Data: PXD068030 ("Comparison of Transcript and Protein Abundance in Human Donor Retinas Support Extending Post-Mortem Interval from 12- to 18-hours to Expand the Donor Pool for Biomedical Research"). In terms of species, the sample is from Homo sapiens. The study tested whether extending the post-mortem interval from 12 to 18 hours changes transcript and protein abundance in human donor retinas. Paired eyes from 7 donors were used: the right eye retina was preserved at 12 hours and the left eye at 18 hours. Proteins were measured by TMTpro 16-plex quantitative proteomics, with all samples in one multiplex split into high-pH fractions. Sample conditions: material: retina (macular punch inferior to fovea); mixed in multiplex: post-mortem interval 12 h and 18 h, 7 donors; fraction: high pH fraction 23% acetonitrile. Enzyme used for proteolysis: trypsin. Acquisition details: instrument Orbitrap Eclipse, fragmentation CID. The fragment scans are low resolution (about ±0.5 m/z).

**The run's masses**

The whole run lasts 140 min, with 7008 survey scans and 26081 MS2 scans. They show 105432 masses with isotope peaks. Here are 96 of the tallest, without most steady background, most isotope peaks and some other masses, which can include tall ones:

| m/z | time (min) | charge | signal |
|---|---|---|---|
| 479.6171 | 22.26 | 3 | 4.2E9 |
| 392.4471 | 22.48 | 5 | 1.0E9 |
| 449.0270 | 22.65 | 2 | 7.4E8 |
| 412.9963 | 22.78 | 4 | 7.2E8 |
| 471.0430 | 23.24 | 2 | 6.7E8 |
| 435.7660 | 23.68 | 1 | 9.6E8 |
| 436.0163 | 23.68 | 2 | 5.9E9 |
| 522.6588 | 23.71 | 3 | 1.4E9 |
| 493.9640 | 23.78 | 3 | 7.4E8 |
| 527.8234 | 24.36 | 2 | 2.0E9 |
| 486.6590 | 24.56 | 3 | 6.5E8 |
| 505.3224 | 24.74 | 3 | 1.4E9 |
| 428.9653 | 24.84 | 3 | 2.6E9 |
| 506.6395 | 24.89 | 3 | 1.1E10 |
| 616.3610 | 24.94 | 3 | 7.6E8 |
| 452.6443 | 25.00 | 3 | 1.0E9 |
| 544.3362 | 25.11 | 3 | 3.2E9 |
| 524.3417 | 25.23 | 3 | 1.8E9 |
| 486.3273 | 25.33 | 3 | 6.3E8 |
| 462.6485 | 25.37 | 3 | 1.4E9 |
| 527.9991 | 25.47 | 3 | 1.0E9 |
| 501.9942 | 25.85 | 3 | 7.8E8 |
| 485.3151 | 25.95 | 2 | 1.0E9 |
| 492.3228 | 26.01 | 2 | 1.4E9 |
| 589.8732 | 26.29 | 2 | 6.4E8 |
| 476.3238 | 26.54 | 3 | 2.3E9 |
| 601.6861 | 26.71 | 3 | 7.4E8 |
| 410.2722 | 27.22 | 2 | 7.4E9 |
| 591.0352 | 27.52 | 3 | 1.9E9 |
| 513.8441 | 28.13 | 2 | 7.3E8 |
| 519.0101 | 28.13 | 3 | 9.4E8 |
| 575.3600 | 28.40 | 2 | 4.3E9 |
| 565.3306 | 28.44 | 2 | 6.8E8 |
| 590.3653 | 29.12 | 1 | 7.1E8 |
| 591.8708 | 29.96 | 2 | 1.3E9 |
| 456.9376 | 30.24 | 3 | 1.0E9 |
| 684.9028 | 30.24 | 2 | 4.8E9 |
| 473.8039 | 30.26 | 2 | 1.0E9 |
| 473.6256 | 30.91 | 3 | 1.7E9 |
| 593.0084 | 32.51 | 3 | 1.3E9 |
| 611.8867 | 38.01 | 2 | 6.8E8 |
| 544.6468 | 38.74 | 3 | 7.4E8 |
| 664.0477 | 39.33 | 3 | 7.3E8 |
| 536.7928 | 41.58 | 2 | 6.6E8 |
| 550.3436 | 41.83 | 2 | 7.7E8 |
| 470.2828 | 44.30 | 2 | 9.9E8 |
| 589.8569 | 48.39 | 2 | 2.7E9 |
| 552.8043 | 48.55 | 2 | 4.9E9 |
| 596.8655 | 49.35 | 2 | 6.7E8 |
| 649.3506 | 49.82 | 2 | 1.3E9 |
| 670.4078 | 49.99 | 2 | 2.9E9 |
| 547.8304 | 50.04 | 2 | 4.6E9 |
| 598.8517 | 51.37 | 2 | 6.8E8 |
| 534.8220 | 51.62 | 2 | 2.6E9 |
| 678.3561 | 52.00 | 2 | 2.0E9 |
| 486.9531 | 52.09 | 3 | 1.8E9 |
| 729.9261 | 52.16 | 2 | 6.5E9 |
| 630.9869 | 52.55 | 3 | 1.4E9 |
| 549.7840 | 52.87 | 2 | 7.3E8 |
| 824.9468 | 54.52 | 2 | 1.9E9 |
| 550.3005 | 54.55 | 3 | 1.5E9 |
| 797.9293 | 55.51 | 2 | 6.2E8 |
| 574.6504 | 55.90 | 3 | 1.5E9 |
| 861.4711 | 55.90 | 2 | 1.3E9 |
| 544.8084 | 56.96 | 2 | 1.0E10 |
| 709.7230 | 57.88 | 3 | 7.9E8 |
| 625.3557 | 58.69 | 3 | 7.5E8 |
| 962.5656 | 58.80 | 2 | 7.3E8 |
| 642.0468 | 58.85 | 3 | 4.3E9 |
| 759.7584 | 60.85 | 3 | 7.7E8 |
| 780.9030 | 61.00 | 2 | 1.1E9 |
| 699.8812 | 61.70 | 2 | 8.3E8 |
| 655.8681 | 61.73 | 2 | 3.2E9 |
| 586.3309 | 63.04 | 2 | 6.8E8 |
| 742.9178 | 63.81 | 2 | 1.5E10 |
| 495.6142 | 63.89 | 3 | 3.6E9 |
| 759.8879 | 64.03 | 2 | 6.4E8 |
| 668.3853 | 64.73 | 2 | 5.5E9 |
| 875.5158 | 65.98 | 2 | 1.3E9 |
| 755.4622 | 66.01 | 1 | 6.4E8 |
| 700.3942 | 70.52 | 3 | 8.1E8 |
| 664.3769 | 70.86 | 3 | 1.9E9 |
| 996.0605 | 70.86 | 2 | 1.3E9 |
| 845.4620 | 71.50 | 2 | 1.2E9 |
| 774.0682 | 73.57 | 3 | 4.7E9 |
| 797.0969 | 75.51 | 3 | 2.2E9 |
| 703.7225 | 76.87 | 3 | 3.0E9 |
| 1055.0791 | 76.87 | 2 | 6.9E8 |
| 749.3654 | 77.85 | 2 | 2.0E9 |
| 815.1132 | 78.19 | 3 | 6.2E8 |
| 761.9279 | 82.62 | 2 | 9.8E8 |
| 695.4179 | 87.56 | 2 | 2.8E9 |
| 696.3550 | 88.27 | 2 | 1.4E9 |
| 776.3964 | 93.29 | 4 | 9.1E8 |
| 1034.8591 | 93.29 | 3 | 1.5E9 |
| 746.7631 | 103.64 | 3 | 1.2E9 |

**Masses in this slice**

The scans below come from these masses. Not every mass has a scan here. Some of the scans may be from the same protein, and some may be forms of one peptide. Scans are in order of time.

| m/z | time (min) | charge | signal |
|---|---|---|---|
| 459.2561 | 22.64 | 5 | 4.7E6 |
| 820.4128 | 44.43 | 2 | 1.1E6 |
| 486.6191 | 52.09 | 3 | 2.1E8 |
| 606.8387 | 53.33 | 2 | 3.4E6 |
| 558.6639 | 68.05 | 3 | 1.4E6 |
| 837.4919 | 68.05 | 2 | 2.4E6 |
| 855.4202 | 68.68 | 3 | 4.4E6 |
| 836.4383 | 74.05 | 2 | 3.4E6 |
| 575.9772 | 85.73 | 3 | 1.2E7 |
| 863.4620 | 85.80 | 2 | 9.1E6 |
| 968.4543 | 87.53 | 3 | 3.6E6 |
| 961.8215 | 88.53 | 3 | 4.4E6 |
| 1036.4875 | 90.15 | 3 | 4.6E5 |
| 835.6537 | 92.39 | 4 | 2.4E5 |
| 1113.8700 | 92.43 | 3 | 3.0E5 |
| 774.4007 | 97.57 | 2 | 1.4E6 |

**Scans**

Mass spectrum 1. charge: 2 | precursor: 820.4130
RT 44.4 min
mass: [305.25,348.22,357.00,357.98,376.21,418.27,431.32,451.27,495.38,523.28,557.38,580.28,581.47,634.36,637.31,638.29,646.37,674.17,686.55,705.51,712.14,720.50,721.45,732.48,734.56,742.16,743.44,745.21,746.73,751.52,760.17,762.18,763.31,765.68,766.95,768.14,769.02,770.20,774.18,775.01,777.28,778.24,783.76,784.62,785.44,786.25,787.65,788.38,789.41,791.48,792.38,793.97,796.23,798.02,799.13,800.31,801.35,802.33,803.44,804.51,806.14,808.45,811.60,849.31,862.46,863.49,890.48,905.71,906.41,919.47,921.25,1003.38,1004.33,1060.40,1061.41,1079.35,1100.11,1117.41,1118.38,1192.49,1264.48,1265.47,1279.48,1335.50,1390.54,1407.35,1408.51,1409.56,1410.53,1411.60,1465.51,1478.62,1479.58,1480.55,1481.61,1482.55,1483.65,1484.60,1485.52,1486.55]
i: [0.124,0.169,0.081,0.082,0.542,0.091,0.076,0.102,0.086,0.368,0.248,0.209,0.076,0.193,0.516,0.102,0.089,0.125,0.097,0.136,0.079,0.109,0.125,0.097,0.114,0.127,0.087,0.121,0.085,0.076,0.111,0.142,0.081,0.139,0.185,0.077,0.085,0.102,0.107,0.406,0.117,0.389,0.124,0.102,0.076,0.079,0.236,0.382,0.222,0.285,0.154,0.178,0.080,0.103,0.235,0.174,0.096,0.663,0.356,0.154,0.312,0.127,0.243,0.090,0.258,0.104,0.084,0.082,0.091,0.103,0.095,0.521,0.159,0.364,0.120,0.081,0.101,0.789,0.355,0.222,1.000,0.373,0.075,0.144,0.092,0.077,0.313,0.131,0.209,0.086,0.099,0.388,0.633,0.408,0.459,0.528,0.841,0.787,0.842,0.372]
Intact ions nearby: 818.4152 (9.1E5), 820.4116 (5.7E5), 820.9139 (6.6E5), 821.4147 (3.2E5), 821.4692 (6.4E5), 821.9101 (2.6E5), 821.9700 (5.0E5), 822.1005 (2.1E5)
Candidate peptides:
  [+304.2071]-AFGGPGAGC[+57.0215]ISEGR, probability 99%
From: Fructosamine-3-kinase (FN3K, Q9H479)
Annotated peaks:
  348.22 a1+
  376.21 b1+
  523.28 b2+
  580.28 b3+
  581.47 b3+ isotope
  637.31 b4+
  638.29 b4+ isotope
  778.24 y7+
  791.48 b6+
  792.38 b6+ isotope
  811.60 precursor-H2O++
  849.31 y8+
  862.46 b7+
  863.49 b7+ isotope
  906.41 y9+
  919.47 b8+
  1003.38 y10+
  1004.33 y10+ isotope
  1060.40 y11+
  1079.35 b9+
  1117.41 y12+
  1118.38 y12+ isotope
  1192.49 b10+
  1264.48 y13+
  1265.47 y13+ isotope
  1279.48 b11+
  1390.54 b12-H2O+
  1408.51 b12+
  1409.56 b12+ isotope
  1465.51 b13+

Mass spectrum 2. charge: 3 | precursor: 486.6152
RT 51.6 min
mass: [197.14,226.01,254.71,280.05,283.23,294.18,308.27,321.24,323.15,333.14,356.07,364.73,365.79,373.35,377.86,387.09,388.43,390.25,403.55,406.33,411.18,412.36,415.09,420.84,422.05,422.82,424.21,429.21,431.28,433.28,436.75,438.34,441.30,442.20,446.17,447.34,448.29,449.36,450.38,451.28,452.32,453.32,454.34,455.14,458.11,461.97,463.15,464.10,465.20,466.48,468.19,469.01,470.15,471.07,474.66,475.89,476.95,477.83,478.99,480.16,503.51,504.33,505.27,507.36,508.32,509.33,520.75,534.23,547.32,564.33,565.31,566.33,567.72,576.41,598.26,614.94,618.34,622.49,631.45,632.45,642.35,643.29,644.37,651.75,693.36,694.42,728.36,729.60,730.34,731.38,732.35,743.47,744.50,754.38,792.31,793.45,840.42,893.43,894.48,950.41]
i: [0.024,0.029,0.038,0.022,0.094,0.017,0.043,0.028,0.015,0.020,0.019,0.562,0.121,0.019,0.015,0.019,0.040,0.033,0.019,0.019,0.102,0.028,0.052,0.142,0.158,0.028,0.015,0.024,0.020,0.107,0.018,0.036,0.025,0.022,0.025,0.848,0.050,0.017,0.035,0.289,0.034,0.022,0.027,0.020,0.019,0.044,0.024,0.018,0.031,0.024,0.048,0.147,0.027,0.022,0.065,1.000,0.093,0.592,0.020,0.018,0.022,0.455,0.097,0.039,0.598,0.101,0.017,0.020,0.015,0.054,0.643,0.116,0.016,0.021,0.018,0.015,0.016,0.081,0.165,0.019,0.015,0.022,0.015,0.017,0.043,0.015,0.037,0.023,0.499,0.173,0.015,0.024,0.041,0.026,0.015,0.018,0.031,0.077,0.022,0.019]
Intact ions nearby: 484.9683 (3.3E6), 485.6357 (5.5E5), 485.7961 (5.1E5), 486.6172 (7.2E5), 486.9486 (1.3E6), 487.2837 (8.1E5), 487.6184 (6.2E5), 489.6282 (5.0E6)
Candidate peptides:
  [+304.2071]-M[+15.9949]LVNDNK[+304.2071], probability 40%
  none of these, probability 60%
From: EF-hand domain-containing protein 1 (EFHC1, Q5JVL4), if the peptide is right
Annotated peaks:
  283.23 y2++ or b2++
  433.28 y1-H2O+
  447.34 y5++ or b5++
  451.28 y1+
  565.31 y2+ or b2+

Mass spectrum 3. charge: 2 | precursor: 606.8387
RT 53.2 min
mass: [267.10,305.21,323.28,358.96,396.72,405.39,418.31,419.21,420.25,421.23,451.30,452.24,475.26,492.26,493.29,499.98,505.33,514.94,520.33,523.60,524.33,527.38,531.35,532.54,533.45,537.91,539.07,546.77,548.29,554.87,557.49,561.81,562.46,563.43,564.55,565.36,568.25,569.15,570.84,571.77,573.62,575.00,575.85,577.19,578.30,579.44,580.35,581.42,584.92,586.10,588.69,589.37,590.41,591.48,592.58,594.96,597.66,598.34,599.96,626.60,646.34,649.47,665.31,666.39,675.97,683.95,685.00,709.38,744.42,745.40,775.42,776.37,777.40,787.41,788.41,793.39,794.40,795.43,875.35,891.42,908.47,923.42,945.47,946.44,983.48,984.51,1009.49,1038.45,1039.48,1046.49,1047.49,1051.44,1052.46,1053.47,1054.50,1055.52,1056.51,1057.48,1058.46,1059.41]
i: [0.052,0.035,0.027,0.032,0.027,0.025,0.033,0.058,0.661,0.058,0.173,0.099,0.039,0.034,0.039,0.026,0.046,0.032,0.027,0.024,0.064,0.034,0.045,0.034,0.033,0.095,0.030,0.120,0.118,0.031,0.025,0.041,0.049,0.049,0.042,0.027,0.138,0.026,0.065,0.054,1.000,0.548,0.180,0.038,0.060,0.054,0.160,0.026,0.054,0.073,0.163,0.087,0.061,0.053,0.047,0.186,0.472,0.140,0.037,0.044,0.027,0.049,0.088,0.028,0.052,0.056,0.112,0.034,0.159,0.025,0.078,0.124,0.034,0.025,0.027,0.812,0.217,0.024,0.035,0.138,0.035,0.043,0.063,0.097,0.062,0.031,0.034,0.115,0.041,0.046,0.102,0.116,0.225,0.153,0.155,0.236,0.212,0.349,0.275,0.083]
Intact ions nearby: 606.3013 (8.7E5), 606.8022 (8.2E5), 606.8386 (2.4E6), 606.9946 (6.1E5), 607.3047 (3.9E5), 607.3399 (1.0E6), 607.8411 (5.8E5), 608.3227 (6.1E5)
Candidate peptides:
  [+304.2071]-DQPVFFR, probability 98%
From: Autophagy-related protein 2 homolog B (ATG2B, Q96BY7)
Annotated peaks:
  420.25 b1+
  421.23 b1+ isotope
  451.30 y3-H2O+
  520.33 a2+
  548.29 b2+
  568.25 y4+
  569.15 y4+ isotope
  597.66 precursor-H2O++
  665.31 y5+
  666.39 y5+ isotope
  744.42 b4+
  745.40 b4+ isotope
  776.37 y6-NH3+
  777.40 y6-NH3+ isotope
  793.39 y6+
  794.40 y6+ isotope
  891.42 b5+
  1038.45 b6+
  1039.48 b6+ isotope

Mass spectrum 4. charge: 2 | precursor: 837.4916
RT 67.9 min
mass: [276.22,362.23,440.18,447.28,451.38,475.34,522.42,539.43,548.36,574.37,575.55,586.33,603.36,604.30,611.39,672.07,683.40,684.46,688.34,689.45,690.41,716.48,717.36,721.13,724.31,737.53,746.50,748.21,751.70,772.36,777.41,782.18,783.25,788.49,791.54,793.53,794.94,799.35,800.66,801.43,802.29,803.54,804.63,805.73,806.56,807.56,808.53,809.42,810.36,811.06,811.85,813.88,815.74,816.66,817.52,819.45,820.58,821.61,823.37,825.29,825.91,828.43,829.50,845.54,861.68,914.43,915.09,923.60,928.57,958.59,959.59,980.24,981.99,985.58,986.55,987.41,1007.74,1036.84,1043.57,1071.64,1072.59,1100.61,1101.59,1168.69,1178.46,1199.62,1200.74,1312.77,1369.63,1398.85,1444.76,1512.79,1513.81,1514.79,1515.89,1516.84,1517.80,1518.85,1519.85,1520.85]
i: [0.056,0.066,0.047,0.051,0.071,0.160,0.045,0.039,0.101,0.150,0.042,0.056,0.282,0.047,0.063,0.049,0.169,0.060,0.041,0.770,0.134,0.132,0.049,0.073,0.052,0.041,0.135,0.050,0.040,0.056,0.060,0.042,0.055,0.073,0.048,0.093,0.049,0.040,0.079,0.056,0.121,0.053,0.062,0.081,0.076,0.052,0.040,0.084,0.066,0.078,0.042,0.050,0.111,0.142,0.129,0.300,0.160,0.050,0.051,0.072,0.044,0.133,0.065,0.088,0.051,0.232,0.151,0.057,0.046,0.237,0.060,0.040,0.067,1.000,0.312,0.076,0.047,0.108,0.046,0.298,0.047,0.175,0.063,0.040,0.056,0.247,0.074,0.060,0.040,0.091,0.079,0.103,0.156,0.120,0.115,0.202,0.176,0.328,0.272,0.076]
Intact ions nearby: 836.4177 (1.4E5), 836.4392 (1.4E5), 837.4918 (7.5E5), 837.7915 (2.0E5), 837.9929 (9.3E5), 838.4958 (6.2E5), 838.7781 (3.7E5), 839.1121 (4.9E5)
Candidate peptides:
  [+304.2071]-GIVN[+0.9840]GVILPTETR, probability 99%
From: Autophagy-related protein 2 homolog B (ATG2B, Q96BY7)
Annotated peaks:
  276.22 y2+
  362.23 b1+
  447.28 a2+
  475.34 b2+
  574.37 b3+
  575.55 b3+ isotope
  586.33 y5-NH3+
  603.36 y5+
  604.30 y5+ isotope
  689.45 b4+
  690.41 b4+ isotope
  716.48 y6+
  717.36 y6+ isotope
  746.50 b5+
  845.54 b6+
  928.57 y8+
  958.59 b7+
  959.59 b7+ isotope
  985.58 y9+
  986.55 y9+ isotope
  1071.64 b8+
  1072.59 b8+ isotope
  1100.61 y10+
  1101.59 y10+ isotope
  1168.69 b9+
  1199.62 y11+
  1200.74 y11+ isotope
  1312.77 y12+
  1398.85 b11+

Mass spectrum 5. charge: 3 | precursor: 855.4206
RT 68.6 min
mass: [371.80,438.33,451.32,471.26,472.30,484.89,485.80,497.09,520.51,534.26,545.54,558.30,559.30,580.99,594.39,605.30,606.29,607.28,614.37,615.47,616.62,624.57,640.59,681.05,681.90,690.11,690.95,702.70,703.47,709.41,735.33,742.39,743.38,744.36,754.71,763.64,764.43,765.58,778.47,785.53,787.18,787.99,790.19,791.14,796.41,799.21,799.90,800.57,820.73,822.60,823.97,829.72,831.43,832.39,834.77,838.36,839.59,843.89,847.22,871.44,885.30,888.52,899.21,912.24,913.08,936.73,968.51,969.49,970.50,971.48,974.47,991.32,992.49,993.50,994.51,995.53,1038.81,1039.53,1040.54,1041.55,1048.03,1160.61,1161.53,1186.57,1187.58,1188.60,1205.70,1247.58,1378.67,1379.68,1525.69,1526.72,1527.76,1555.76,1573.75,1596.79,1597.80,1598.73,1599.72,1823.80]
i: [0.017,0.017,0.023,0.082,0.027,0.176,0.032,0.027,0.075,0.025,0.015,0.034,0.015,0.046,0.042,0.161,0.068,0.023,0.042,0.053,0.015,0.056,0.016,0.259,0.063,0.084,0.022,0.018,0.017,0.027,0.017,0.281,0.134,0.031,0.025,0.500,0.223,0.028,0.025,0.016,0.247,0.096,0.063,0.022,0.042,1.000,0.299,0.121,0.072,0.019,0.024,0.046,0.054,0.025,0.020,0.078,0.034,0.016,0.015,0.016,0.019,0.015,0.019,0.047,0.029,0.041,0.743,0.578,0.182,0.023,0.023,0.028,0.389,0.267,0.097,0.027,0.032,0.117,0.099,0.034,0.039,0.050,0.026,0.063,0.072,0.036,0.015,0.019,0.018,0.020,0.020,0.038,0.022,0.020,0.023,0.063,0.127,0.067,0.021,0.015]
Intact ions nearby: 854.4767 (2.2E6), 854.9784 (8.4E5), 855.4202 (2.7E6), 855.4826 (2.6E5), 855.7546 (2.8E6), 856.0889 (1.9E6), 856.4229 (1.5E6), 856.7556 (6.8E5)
Candidate peptides:
  [+304.2071]-SAMDSPVPASMFAPEPSSPGAAR, probability 99%
From: GTP-binding protein 1 (GTPBP1, O00178)
Annotated peaks:
  471.26 y5+
  472.30 y5+ isotope
  484.89 y10++
  520.51 y11++
  558.30 y6+
  559.30 y6+ isotope
  594.39 b3+
  681.05 b11-H2O++
  690.11 b11++
  709.41 b4+
  742.39 y8+
  743.38 y8+ isotope
  763.64 b12++
  787.18 y16++
  796.41 b5+
  799.21 b13++
  871.44 y9+
  968.51 y10+
  969.49 y10+ isotope
  974.47 b7-H2O+
  992.49 b7+
  993.50 b7+ isotope
  1039.53 y11+
  1040.54 y11+ isotope
  1160.61 b9+
  1161.53 b9+ isotope
  1186.57 y12+
  1378.67 b11+
  1379.68 b11+ isotope
  1525.69 b12+
  1596.79 b13+

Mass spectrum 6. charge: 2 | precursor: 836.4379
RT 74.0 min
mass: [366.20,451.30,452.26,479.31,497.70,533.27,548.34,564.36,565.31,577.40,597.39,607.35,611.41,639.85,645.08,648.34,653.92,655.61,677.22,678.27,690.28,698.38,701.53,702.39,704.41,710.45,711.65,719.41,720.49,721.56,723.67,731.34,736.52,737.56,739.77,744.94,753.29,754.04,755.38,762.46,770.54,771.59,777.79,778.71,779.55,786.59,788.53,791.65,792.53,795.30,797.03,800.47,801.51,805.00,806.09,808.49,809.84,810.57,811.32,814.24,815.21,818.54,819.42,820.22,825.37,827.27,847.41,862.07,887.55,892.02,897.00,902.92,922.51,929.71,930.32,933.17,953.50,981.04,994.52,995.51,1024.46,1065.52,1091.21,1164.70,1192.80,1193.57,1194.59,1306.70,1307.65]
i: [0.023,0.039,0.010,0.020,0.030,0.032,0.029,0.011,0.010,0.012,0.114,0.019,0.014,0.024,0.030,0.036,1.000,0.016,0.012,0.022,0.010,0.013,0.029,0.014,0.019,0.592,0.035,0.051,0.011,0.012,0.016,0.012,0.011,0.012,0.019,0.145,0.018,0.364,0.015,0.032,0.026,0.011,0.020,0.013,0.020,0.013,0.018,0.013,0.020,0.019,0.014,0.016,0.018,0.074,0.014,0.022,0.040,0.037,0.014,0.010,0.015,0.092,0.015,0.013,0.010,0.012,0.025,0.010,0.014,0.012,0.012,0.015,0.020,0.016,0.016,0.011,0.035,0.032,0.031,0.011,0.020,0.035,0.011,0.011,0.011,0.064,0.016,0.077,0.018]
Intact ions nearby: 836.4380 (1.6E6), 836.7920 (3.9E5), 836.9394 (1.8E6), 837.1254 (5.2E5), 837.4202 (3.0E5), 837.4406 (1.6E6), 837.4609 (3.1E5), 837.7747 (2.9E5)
Candidate peptides:
  [+304.2071]-GNTAAQM[+15.9949]AQILSF, probability 90%
From: Serpin B6 (SERPINB6, P35237)
Annotated peaks:
  366.20 y3+
  648.34 b4+
  678.27 y6+
  701.53 b5-H2O+
  719.41 b5+
  720.49 b5+ isotope
  808.49 y7-NH3+
  847.41 b6+
  953.50 y8+
  994.52 b7+
  995.51 b7+ isotope
  1024.46 y9+
  1065.52 b8+
  1193.57 b9+
  1194.59 b9+ isotope
  1306.70 b10+
  1307.65 b10+ isotope

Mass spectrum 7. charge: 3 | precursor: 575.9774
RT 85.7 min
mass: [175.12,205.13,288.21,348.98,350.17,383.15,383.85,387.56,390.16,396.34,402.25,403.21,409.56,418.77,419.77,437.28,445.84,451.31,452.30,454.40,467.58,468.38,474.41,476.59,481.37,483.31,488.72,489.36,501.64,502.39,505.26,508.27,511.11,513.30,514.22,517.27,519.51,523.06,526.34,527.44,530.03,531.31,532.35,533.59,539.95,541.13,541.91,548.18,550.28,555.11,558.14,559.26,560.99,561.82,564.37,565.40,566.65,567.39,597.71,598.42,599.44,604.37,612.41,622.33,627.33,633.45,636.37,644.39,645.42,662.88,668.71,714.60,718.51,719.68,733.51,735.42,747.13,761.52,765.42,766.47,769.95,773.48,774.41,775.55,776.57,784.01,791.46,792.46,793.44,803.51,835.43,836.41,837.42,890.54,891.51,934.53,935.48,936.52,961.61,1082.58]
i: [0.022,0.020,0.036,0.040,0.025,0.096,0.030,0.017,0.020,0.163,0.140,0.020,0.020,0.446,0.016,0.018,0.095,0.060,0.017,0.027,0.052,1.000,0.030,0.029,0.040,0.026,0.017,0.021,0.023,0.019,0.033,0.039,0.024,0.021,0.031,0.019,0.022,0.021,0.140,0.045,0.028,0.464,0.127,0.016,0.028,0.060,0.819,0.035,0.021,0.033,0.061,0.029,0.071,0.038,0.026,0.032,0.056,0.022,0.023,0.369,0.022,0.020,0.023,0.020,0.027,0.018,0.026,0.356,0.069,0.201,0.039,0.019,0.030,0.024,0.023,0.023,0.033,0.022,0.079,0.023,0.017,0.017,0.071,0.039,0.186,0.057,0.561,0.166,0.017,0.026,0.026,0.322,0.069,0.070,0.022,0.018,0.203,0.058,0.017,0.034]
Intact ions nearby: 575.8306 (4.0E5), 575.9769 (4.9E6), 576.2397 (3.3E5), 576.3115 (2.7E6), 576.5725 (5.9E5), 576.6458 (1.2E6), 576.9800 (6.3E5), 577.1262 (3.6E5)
Candidate peptides:
  [+304.2071]-AEMEAVFLENLR, probability 99%
From: Putative hydroxypyruvate isomerase (HYI, Q5T013)
Annotated peaks:
  175.12 y1+
  288.21 y2+
  383.15 b4++
  396.34 y6++
  402.25 y3+
  403.21 y3+ isotope
  418.77 b5++
  445.84 y7++
  468.38 b6++
  481.37 y8++
  505.26 b2+
  513.30 y4-H2O+
  531.31 y4+
  532.35 y4+ isotope
  541.91 b7++
  598.42 b8++
  627.33 y5-NH3+
  636.37 b3+
  644.39 y5+
  645.42 y5+ isotope
  662.88 b9++
  765.42 b4+
  766.47 b4+ isotope
  776.57 b11++
  791.46 y6+
  792.46 y6+ isotope
  836.41 b5+
  837.42 b5+ isotope
  890.54 y7+
  891.51 y7+ isotope
  935.48 b6+
  936.52 b6+ isotope
  961.61 y8+
  1082.58 b7+

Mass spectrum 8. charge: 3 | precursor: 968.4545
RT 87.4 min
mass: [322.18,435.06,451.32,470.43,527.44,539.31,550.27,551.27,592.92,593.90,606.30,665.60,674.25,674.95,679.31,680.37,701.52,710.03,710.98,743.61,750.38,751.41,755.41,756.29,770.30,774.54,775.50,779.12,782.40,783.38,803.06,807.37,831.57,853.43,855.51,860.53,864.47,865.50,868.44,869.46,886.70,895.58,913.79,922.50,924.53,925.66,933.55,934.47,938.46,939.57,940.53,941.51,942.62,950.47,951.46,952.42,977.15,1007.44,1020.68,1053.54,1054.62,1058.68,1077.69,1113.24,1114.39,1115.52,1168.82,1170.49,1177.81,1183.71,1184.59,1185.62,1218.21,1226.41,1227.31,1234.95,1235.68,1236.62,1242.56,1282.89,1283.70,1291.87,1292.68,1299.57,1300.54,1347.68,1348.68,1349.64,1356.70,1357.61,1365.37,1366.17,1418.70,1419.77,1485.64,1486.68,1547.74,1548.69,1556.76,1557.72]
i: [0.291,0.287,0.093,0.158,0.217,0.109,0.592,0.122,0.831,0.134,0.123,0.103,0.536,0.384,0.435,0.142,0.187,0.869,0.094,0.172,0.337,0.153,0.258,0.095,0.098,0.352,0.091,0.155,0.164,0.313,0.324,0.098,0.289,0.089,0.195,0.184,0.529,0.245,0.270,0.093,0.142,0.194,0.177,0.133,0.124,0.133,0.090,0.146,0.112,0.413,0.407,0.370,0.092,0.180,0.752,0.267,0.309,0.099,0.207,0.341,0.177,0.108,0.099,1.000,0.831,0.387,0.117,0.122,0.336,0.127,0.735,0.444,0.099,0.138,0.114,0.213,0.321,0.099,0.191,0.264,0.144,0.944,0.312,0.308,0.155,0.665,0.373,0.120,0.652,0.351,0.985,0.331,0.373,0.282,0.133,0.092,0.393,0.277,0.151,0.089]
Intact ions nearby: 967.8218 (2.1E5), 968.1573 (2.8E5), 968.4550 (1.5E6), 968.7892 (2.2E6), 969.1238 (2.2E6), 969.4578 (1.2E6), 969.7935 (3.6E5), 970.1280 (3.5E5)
Candidate peptides:
  [+304.2071]-AYTDLANMYAEGGQYSNAEDIFR, probability 99%
From: Interferon-induced protein with tetratricopeptide repeats 5 (IFIT5, Q13325)
Annotated peaks:
  322.18 y2+
  539.31 b2+
  550.27 y4+
  551.27 y4+ isotope
  679.31 y5+
  680.37 y5+ isotope
  743.61 y13++
  750.38 y6+
  751.41 y6+ isotope
  755.41 b4+
  756.29 b4+ isotope
  774.54 b11++
  779.12 y14++
  803.06 b12++
  831.57 b13++
  860.53 y15++
  864.47 y7+
  865.50 y7+ isotope
  868.44 b5+
  869.46 b5+ isotope
  895.58 b14++
  934.47 y8-NH3+
  939.57 b6+
  951.46 y8+
  952.42 y8+ isotope
  977.15 b15++
  1020.68 b16++
  1053.54 b7+
  1054.62 b7+ isotope
  1077.69 b17++
  1113.24 b18++
  1177.81 b19++
  1184.59 b8+
  1185.62 b8+ isotope
  1234.95 b20++
  1242.56 y10+
  1291.87 b21++
  1299.57 y11+
  1300.54 y11+ isotope
  1347.68 b9+
  1348.68 b9+ isotope
  1356.70 y12+
  1357.61 y12+ isotope
  1365.37 b22++
  1418.70 b10+
  1419.77 b10+ isotope
  1485.64 y13+
  1486.68 y13+ isotope
  1547.74 b11+
  1548.69 b11+ isotope
  1556.76 y14+
  1557.72 y14+ isotope

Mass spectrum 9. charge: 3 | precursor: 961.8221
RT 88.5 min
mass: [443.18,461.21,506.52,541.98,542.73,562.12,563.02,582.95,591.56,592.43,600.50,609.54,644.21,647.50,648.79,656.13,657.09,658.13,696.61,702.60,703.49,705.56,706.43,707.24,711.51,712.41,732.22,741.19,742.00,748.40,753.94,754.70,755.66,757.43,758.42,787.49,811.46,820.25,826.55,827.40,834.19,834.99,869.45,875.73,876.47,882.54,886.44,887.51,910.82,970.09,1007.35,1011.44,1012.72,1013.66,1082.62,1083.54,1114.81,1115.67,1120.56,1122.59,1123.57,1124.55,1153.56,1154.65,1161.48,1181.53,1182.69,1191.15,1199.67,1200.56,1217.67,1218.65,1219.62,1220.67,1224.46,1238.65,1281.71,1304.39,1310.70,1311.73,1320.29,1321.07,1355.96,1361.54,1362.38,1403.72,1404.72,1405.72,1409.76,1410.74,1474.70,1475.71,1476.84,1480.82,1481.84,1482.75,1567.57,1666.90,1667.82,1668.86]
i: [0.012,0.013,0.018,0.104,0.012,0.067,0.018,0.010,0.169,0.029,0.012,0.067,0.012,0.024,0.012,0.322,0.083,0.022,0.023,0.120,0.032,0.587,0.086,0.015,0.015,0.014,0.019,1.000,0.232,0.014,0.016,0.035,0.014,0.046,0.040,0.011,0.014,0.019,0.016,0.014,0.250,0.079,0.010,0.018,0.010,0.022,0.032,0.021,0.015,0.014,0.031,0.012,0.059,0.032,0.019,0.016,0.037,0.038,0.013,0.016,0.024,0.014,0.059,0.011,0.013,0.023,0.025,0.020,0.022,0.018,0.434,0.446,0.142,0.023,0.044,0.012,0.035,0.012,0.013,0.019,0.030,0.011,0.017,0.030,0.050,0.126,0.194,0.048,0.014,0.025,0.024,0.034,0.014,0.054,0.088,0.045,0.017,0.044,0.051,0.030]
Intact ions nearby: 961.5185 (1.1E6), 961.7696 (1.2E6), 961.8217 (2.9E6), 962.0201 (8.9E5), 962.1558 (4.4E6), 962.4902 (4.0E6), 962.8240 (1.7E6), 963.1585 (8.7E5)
Candidate peptides:
  [+304.2071]-AAGSSGFEAVEVAWPYAETPEALAR, probability 99%
From: Putative hydroxypyruvate isomerase (HYI, Q5T013)
Annotated peaks:
  541.98 b9++
  591.56 b10++ or b4+
  609.54 y11++
  656.13 b11++
  702.60 y12++
  705.56 b12++
  741.19 b13++
  757.43 y7+
  834.19 b14++
  882.54 b7+
  886.44 y8+
  887.51 y8+ isotope
  1114.81 b19++
  1199.67 y11-H2O+
  1200.56 y11-H2O+ isotope
  1217.67 y11+
  1218.65 b21-H2O++
  1403.72 y12+
  1474.70 y13+
  1480.82 b13+
  1666.90 b14+
  1667.82 b14+ isotope

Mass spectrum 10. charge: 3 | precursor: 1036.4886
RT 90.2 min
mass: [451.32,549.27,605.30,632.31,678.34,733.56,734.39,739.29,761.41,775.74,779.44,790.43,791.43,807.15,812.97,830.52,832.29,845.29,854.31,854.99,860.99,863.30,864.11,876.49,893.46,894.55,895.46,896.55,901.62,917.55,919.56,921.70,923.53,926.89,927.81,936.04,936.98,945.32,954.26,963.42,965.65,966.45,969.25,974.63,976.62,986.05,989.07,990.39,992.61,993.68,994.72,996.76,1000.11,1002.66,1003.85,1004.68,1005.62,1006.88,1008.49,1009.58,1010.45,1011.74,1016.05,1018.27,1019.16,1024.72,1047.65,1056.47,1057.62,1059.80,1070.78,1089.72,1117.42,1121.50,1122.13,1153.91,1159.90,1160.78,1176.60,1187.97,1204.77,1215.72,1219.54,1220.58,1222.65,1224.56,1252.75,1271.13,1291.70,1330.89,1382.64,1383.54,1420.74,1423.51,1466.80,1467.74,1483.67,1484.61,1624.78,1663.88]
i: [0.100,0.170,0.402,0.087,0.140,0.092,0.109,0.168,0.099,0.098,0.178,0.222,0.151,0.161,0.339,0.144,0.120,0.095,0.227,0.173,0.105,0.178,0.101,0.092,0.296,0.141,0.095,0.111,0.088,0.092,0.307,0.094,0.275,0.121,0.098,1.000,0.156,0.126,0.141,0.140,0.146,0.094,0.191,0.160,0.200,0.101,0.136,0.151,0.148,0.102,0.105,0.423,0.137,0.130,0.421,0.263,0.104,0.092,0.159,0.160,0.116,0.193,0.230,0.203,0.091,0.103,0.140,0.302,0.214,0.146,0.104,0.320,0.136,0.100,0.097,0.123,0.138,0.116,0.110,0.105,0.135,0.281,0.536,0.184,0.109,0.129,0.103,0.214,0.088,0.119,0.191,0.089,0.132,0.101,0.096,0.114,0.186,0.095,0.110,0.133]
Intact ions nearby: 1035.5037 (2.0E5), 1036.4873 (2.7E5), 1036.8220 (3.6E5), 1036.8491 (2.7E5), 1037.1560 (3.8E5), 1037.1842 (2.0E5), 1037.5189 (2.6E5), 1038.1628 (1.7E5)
Candidate peptides:
  [+304.2071]-TVWVEGLSEDGFTYYYNTETGESR, probability 99%
From: WW domain-binding protein 4 (WBP4, O75554)
Annotated peaks:
  549.27 y5+
  678.34 y6+
  761.41 y7-H2O+
  779.44 y7+
  790.43 b4+
  812.97 b12++
  893.46 y8+
  894.55 y8+ isotope
  919.56 b5+
  936.04 b14-H2O++
  976.62 b6+
  1056.47 y9+
  1057.62 y9+ isotope
  1089.72 b7+
  1176.60 b8+
  1215.72 b18++
  1219.54 y10+
  1220.58 y10+ isotope
  1330.89 b20++
  1382.64 y11+
  1383.54 y11+ isotope
  1420.74 b10+
  1483.67 y12+
  1484.61 y12+ isotope
  1624.78 b12+

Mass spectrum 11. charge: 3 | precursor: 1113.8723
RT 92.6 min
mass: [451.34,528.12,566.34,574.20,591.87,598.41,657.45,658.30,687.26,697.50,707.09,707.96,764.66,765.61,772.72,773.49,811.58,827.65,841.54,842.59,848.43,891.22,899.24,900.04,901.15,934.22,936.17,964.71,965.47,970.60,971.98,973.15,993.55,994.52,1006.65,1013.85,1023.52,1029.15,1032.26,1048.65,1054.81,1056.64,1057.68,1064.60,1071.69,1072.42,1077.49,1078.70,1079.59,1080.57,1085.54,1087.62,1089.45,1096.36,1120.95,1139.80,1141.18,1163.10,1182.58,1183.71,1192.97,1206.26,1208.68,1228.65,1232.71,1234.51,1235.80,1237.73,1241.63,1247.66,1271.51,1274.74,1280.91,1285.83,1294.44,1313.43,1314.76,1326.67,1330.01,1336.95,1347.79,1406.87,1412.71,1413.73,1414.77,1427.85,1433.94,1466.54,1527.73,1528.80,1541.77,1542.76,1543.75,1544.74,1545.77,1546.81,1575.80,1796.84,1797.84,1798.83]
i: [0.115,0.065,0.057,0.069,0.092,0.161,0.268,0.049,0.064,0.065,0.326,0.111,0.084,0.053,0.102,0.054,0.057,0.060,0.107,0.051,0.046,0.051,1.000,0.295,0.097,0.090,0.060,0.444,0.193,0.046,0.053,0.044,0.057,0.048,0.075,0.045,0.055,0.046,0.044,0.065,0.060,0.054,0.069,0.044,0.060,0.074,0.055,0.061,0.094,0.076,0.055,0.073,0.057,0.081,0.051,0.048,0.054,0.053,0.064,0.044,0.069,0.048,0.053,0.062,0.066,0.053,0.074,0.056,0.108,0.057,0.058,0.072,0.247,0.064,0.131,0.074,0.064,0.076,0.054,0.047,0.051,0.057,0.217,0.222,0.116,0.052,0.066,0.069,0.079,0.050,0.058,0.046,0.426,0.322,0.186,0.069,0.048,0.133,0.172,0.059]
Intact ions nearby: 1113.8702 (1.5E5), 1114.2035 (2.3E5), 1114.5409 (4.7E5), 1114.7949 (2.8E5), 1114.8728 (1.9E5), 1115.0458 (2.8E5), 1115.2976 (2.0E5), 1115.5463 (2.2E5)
Candidate peptides:
  [+304.2071]-VMFENEQMVMPGDPVEMTEFQDK[+304.2071], probability 99%
From: Autophagy-related protein 2 homolog B (ATG2B, Q96BY7)
Annotated peaks:
  451.34 y1+
  566.34 y2+
  591.87 b7++
  657.45 b8++ or y8-H2O++
  707.09 b9++
  764.66 y10++
  811.58 b4+
  841.54 y4+
  842.59 y4+ isotope
  899.24 y13++
  964.71 y14++
  970.60 y5+
  1071.69 y6+
  1079.59 y16++
  1182.58 b7+
  1183.71 b7+ isotope
  1412.71 b9+
  1413.73 y9-NH3+
  1414.77 y9-NH3+ isotope
  1527.73 y10+
  1528.80 y10+ isotope
  1543.75 b10+
  1544.74 b10+ isotope
  1796.84 y13+
  1797.84 y13+ isotope

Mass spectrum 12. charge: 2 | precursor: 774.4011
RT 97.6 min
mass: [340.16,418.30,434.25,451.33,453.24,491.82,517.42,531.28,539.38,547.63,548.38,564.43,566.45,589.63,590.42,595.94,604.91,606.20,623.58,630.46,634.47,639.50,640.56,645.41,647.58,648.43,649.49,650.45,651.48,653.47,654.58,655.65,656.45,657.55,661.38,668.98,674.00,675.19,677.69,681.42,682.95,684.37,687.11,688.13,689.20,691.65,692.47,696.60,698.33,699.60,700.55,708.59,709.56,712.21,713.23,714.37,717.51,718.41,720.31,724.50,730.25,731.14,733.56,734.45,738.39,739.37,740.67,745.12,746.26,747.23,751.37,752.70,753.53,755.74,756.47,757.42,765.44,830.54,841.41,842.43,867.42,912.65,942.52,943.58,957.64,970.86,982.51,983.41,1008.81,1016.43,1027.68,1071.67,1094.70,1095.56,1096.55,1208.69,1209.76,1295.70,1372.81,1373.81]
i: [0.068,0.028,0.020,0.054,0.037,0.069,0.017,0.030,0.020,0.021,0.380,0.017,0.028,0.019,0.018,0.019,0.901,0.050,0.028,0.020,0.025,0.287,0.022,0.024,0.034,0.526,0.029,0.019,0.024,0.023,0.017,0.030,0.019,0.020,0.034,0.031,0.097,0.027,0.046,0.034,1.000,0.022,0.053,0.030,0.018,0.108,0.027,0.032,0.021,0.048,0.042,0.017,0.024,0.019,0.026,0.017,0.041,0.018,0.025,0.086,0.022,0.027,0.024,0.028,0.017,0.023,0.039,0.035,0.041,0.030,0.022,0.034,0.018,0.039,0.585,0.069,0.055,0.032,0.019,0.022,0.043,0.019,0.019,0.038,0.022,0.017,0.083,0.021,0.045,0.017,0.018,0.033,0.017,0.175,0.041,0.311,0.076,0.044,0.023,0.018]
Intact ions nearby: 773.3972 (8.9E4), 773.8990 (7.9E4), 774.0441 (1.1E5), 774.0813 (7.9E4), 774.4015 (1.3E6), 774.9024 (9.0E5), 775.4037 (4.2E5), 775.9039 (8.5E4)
Candidate peptides:
  [+304.2071]-TAENFDLLSSF, probability 90%
From: R3H and coiled-coil domain-containing protein 1 (R3HCC1, Q9Y3T6)
Annotated peaks:
  340.16 y3+
  453.24 y4+
  681.42 y6+
  720.31 b4+
  867.42 b5+
  982.51 b6+
  983.41 b6+ isotope
  1095.56 b7+
  1096.55 b7+ isotope
  1208.69 b8+
  1209.76 b8+ isotope
  1295.70 b9+

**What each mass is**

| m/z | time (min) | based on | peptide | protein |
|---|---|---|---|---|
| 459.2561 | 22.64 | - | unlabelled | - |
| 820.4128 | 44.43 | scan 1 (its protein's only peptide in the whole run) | [+304.2071]-AFGGPGAGC[+57.0215]ISEGR | FN3K (rests on one peptide) |
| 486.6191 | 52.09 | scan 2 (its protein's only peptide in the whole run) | [+304.2071]-M[+15.9949]LVNDNK[+304.2071] (only a guess) | EFHC1, if the peptide is right (rests on one peptide) |
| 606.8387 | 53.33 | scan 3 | [+304.2071]-DQPVFFR | ATG2B |
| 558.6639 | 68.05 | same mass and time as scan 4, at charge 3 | [+304.2071]-GIVN[+0.9840]GVILPTETR | ATG2B |
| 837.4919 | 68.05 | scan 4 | [+304.2071]-GIVN[+0.9840]GVILPTETR | ATG2B |
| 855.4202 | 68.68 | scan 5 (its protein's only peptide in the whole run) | [+304.2071]-SAMDSPVPASMFAPEPSSPGAAR | GTPBP1 (rests on one peptide) |
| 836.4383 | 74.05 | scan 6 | [+304.2071]-GNTAAQM[+15.9949]AQILSF | SERPINB6 |
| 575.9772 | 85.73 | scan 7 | [+304.2071]-AEMEAVFLENLR | HYI |
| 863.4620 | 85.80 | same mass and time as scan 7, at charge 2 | [+304.2071]-AEMEAVFLENLR | HYI |
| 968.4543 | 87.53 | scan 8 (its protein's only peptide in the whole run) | [+304.2071]-AYTDLANMYAEGGQYSNAEDIFR | IFIT5 (rests on one peptide) |
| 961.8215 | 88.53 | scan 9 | [+304.2071]-AAGSSGFEAVEVAWPYAETPEALAR | HYI |
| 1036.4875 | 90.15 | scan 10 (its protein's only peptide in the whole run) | [+304.2071]-TVWVEGLSEDGFTYYYNTETGESR | WBP4 (rests on one peptide) |
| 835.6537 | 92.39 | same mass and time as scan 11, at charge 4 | [+304.2071]-VMFENEQMVMPGDPVEMTEFQDK[+304.2071] | ATG2B |
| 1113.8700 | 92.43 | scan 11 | [+304.2071]-VMFENEQMVMPGDPVEMTEFQDK[+304.2071] | ATG2B |
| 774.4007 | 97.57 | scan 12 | [+304.2071]-TAENFDLLSSF | R3HCC1 |

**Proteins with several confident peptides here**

- Scans 3, 4 and 11: 3 peptides of Autophagy-related protein 2 homolog B (ATG2B, Q96BY7). These scans cover residues 906-928, 1121-1133 and 1803-1809 of its 2078 residues.
- Scans 7 and 9: 2 peptides of Putative hydroxypyruvate isomerase (HYI, Q5T013). These scans cover residues 26-50 and 123-134 of its 277 residues.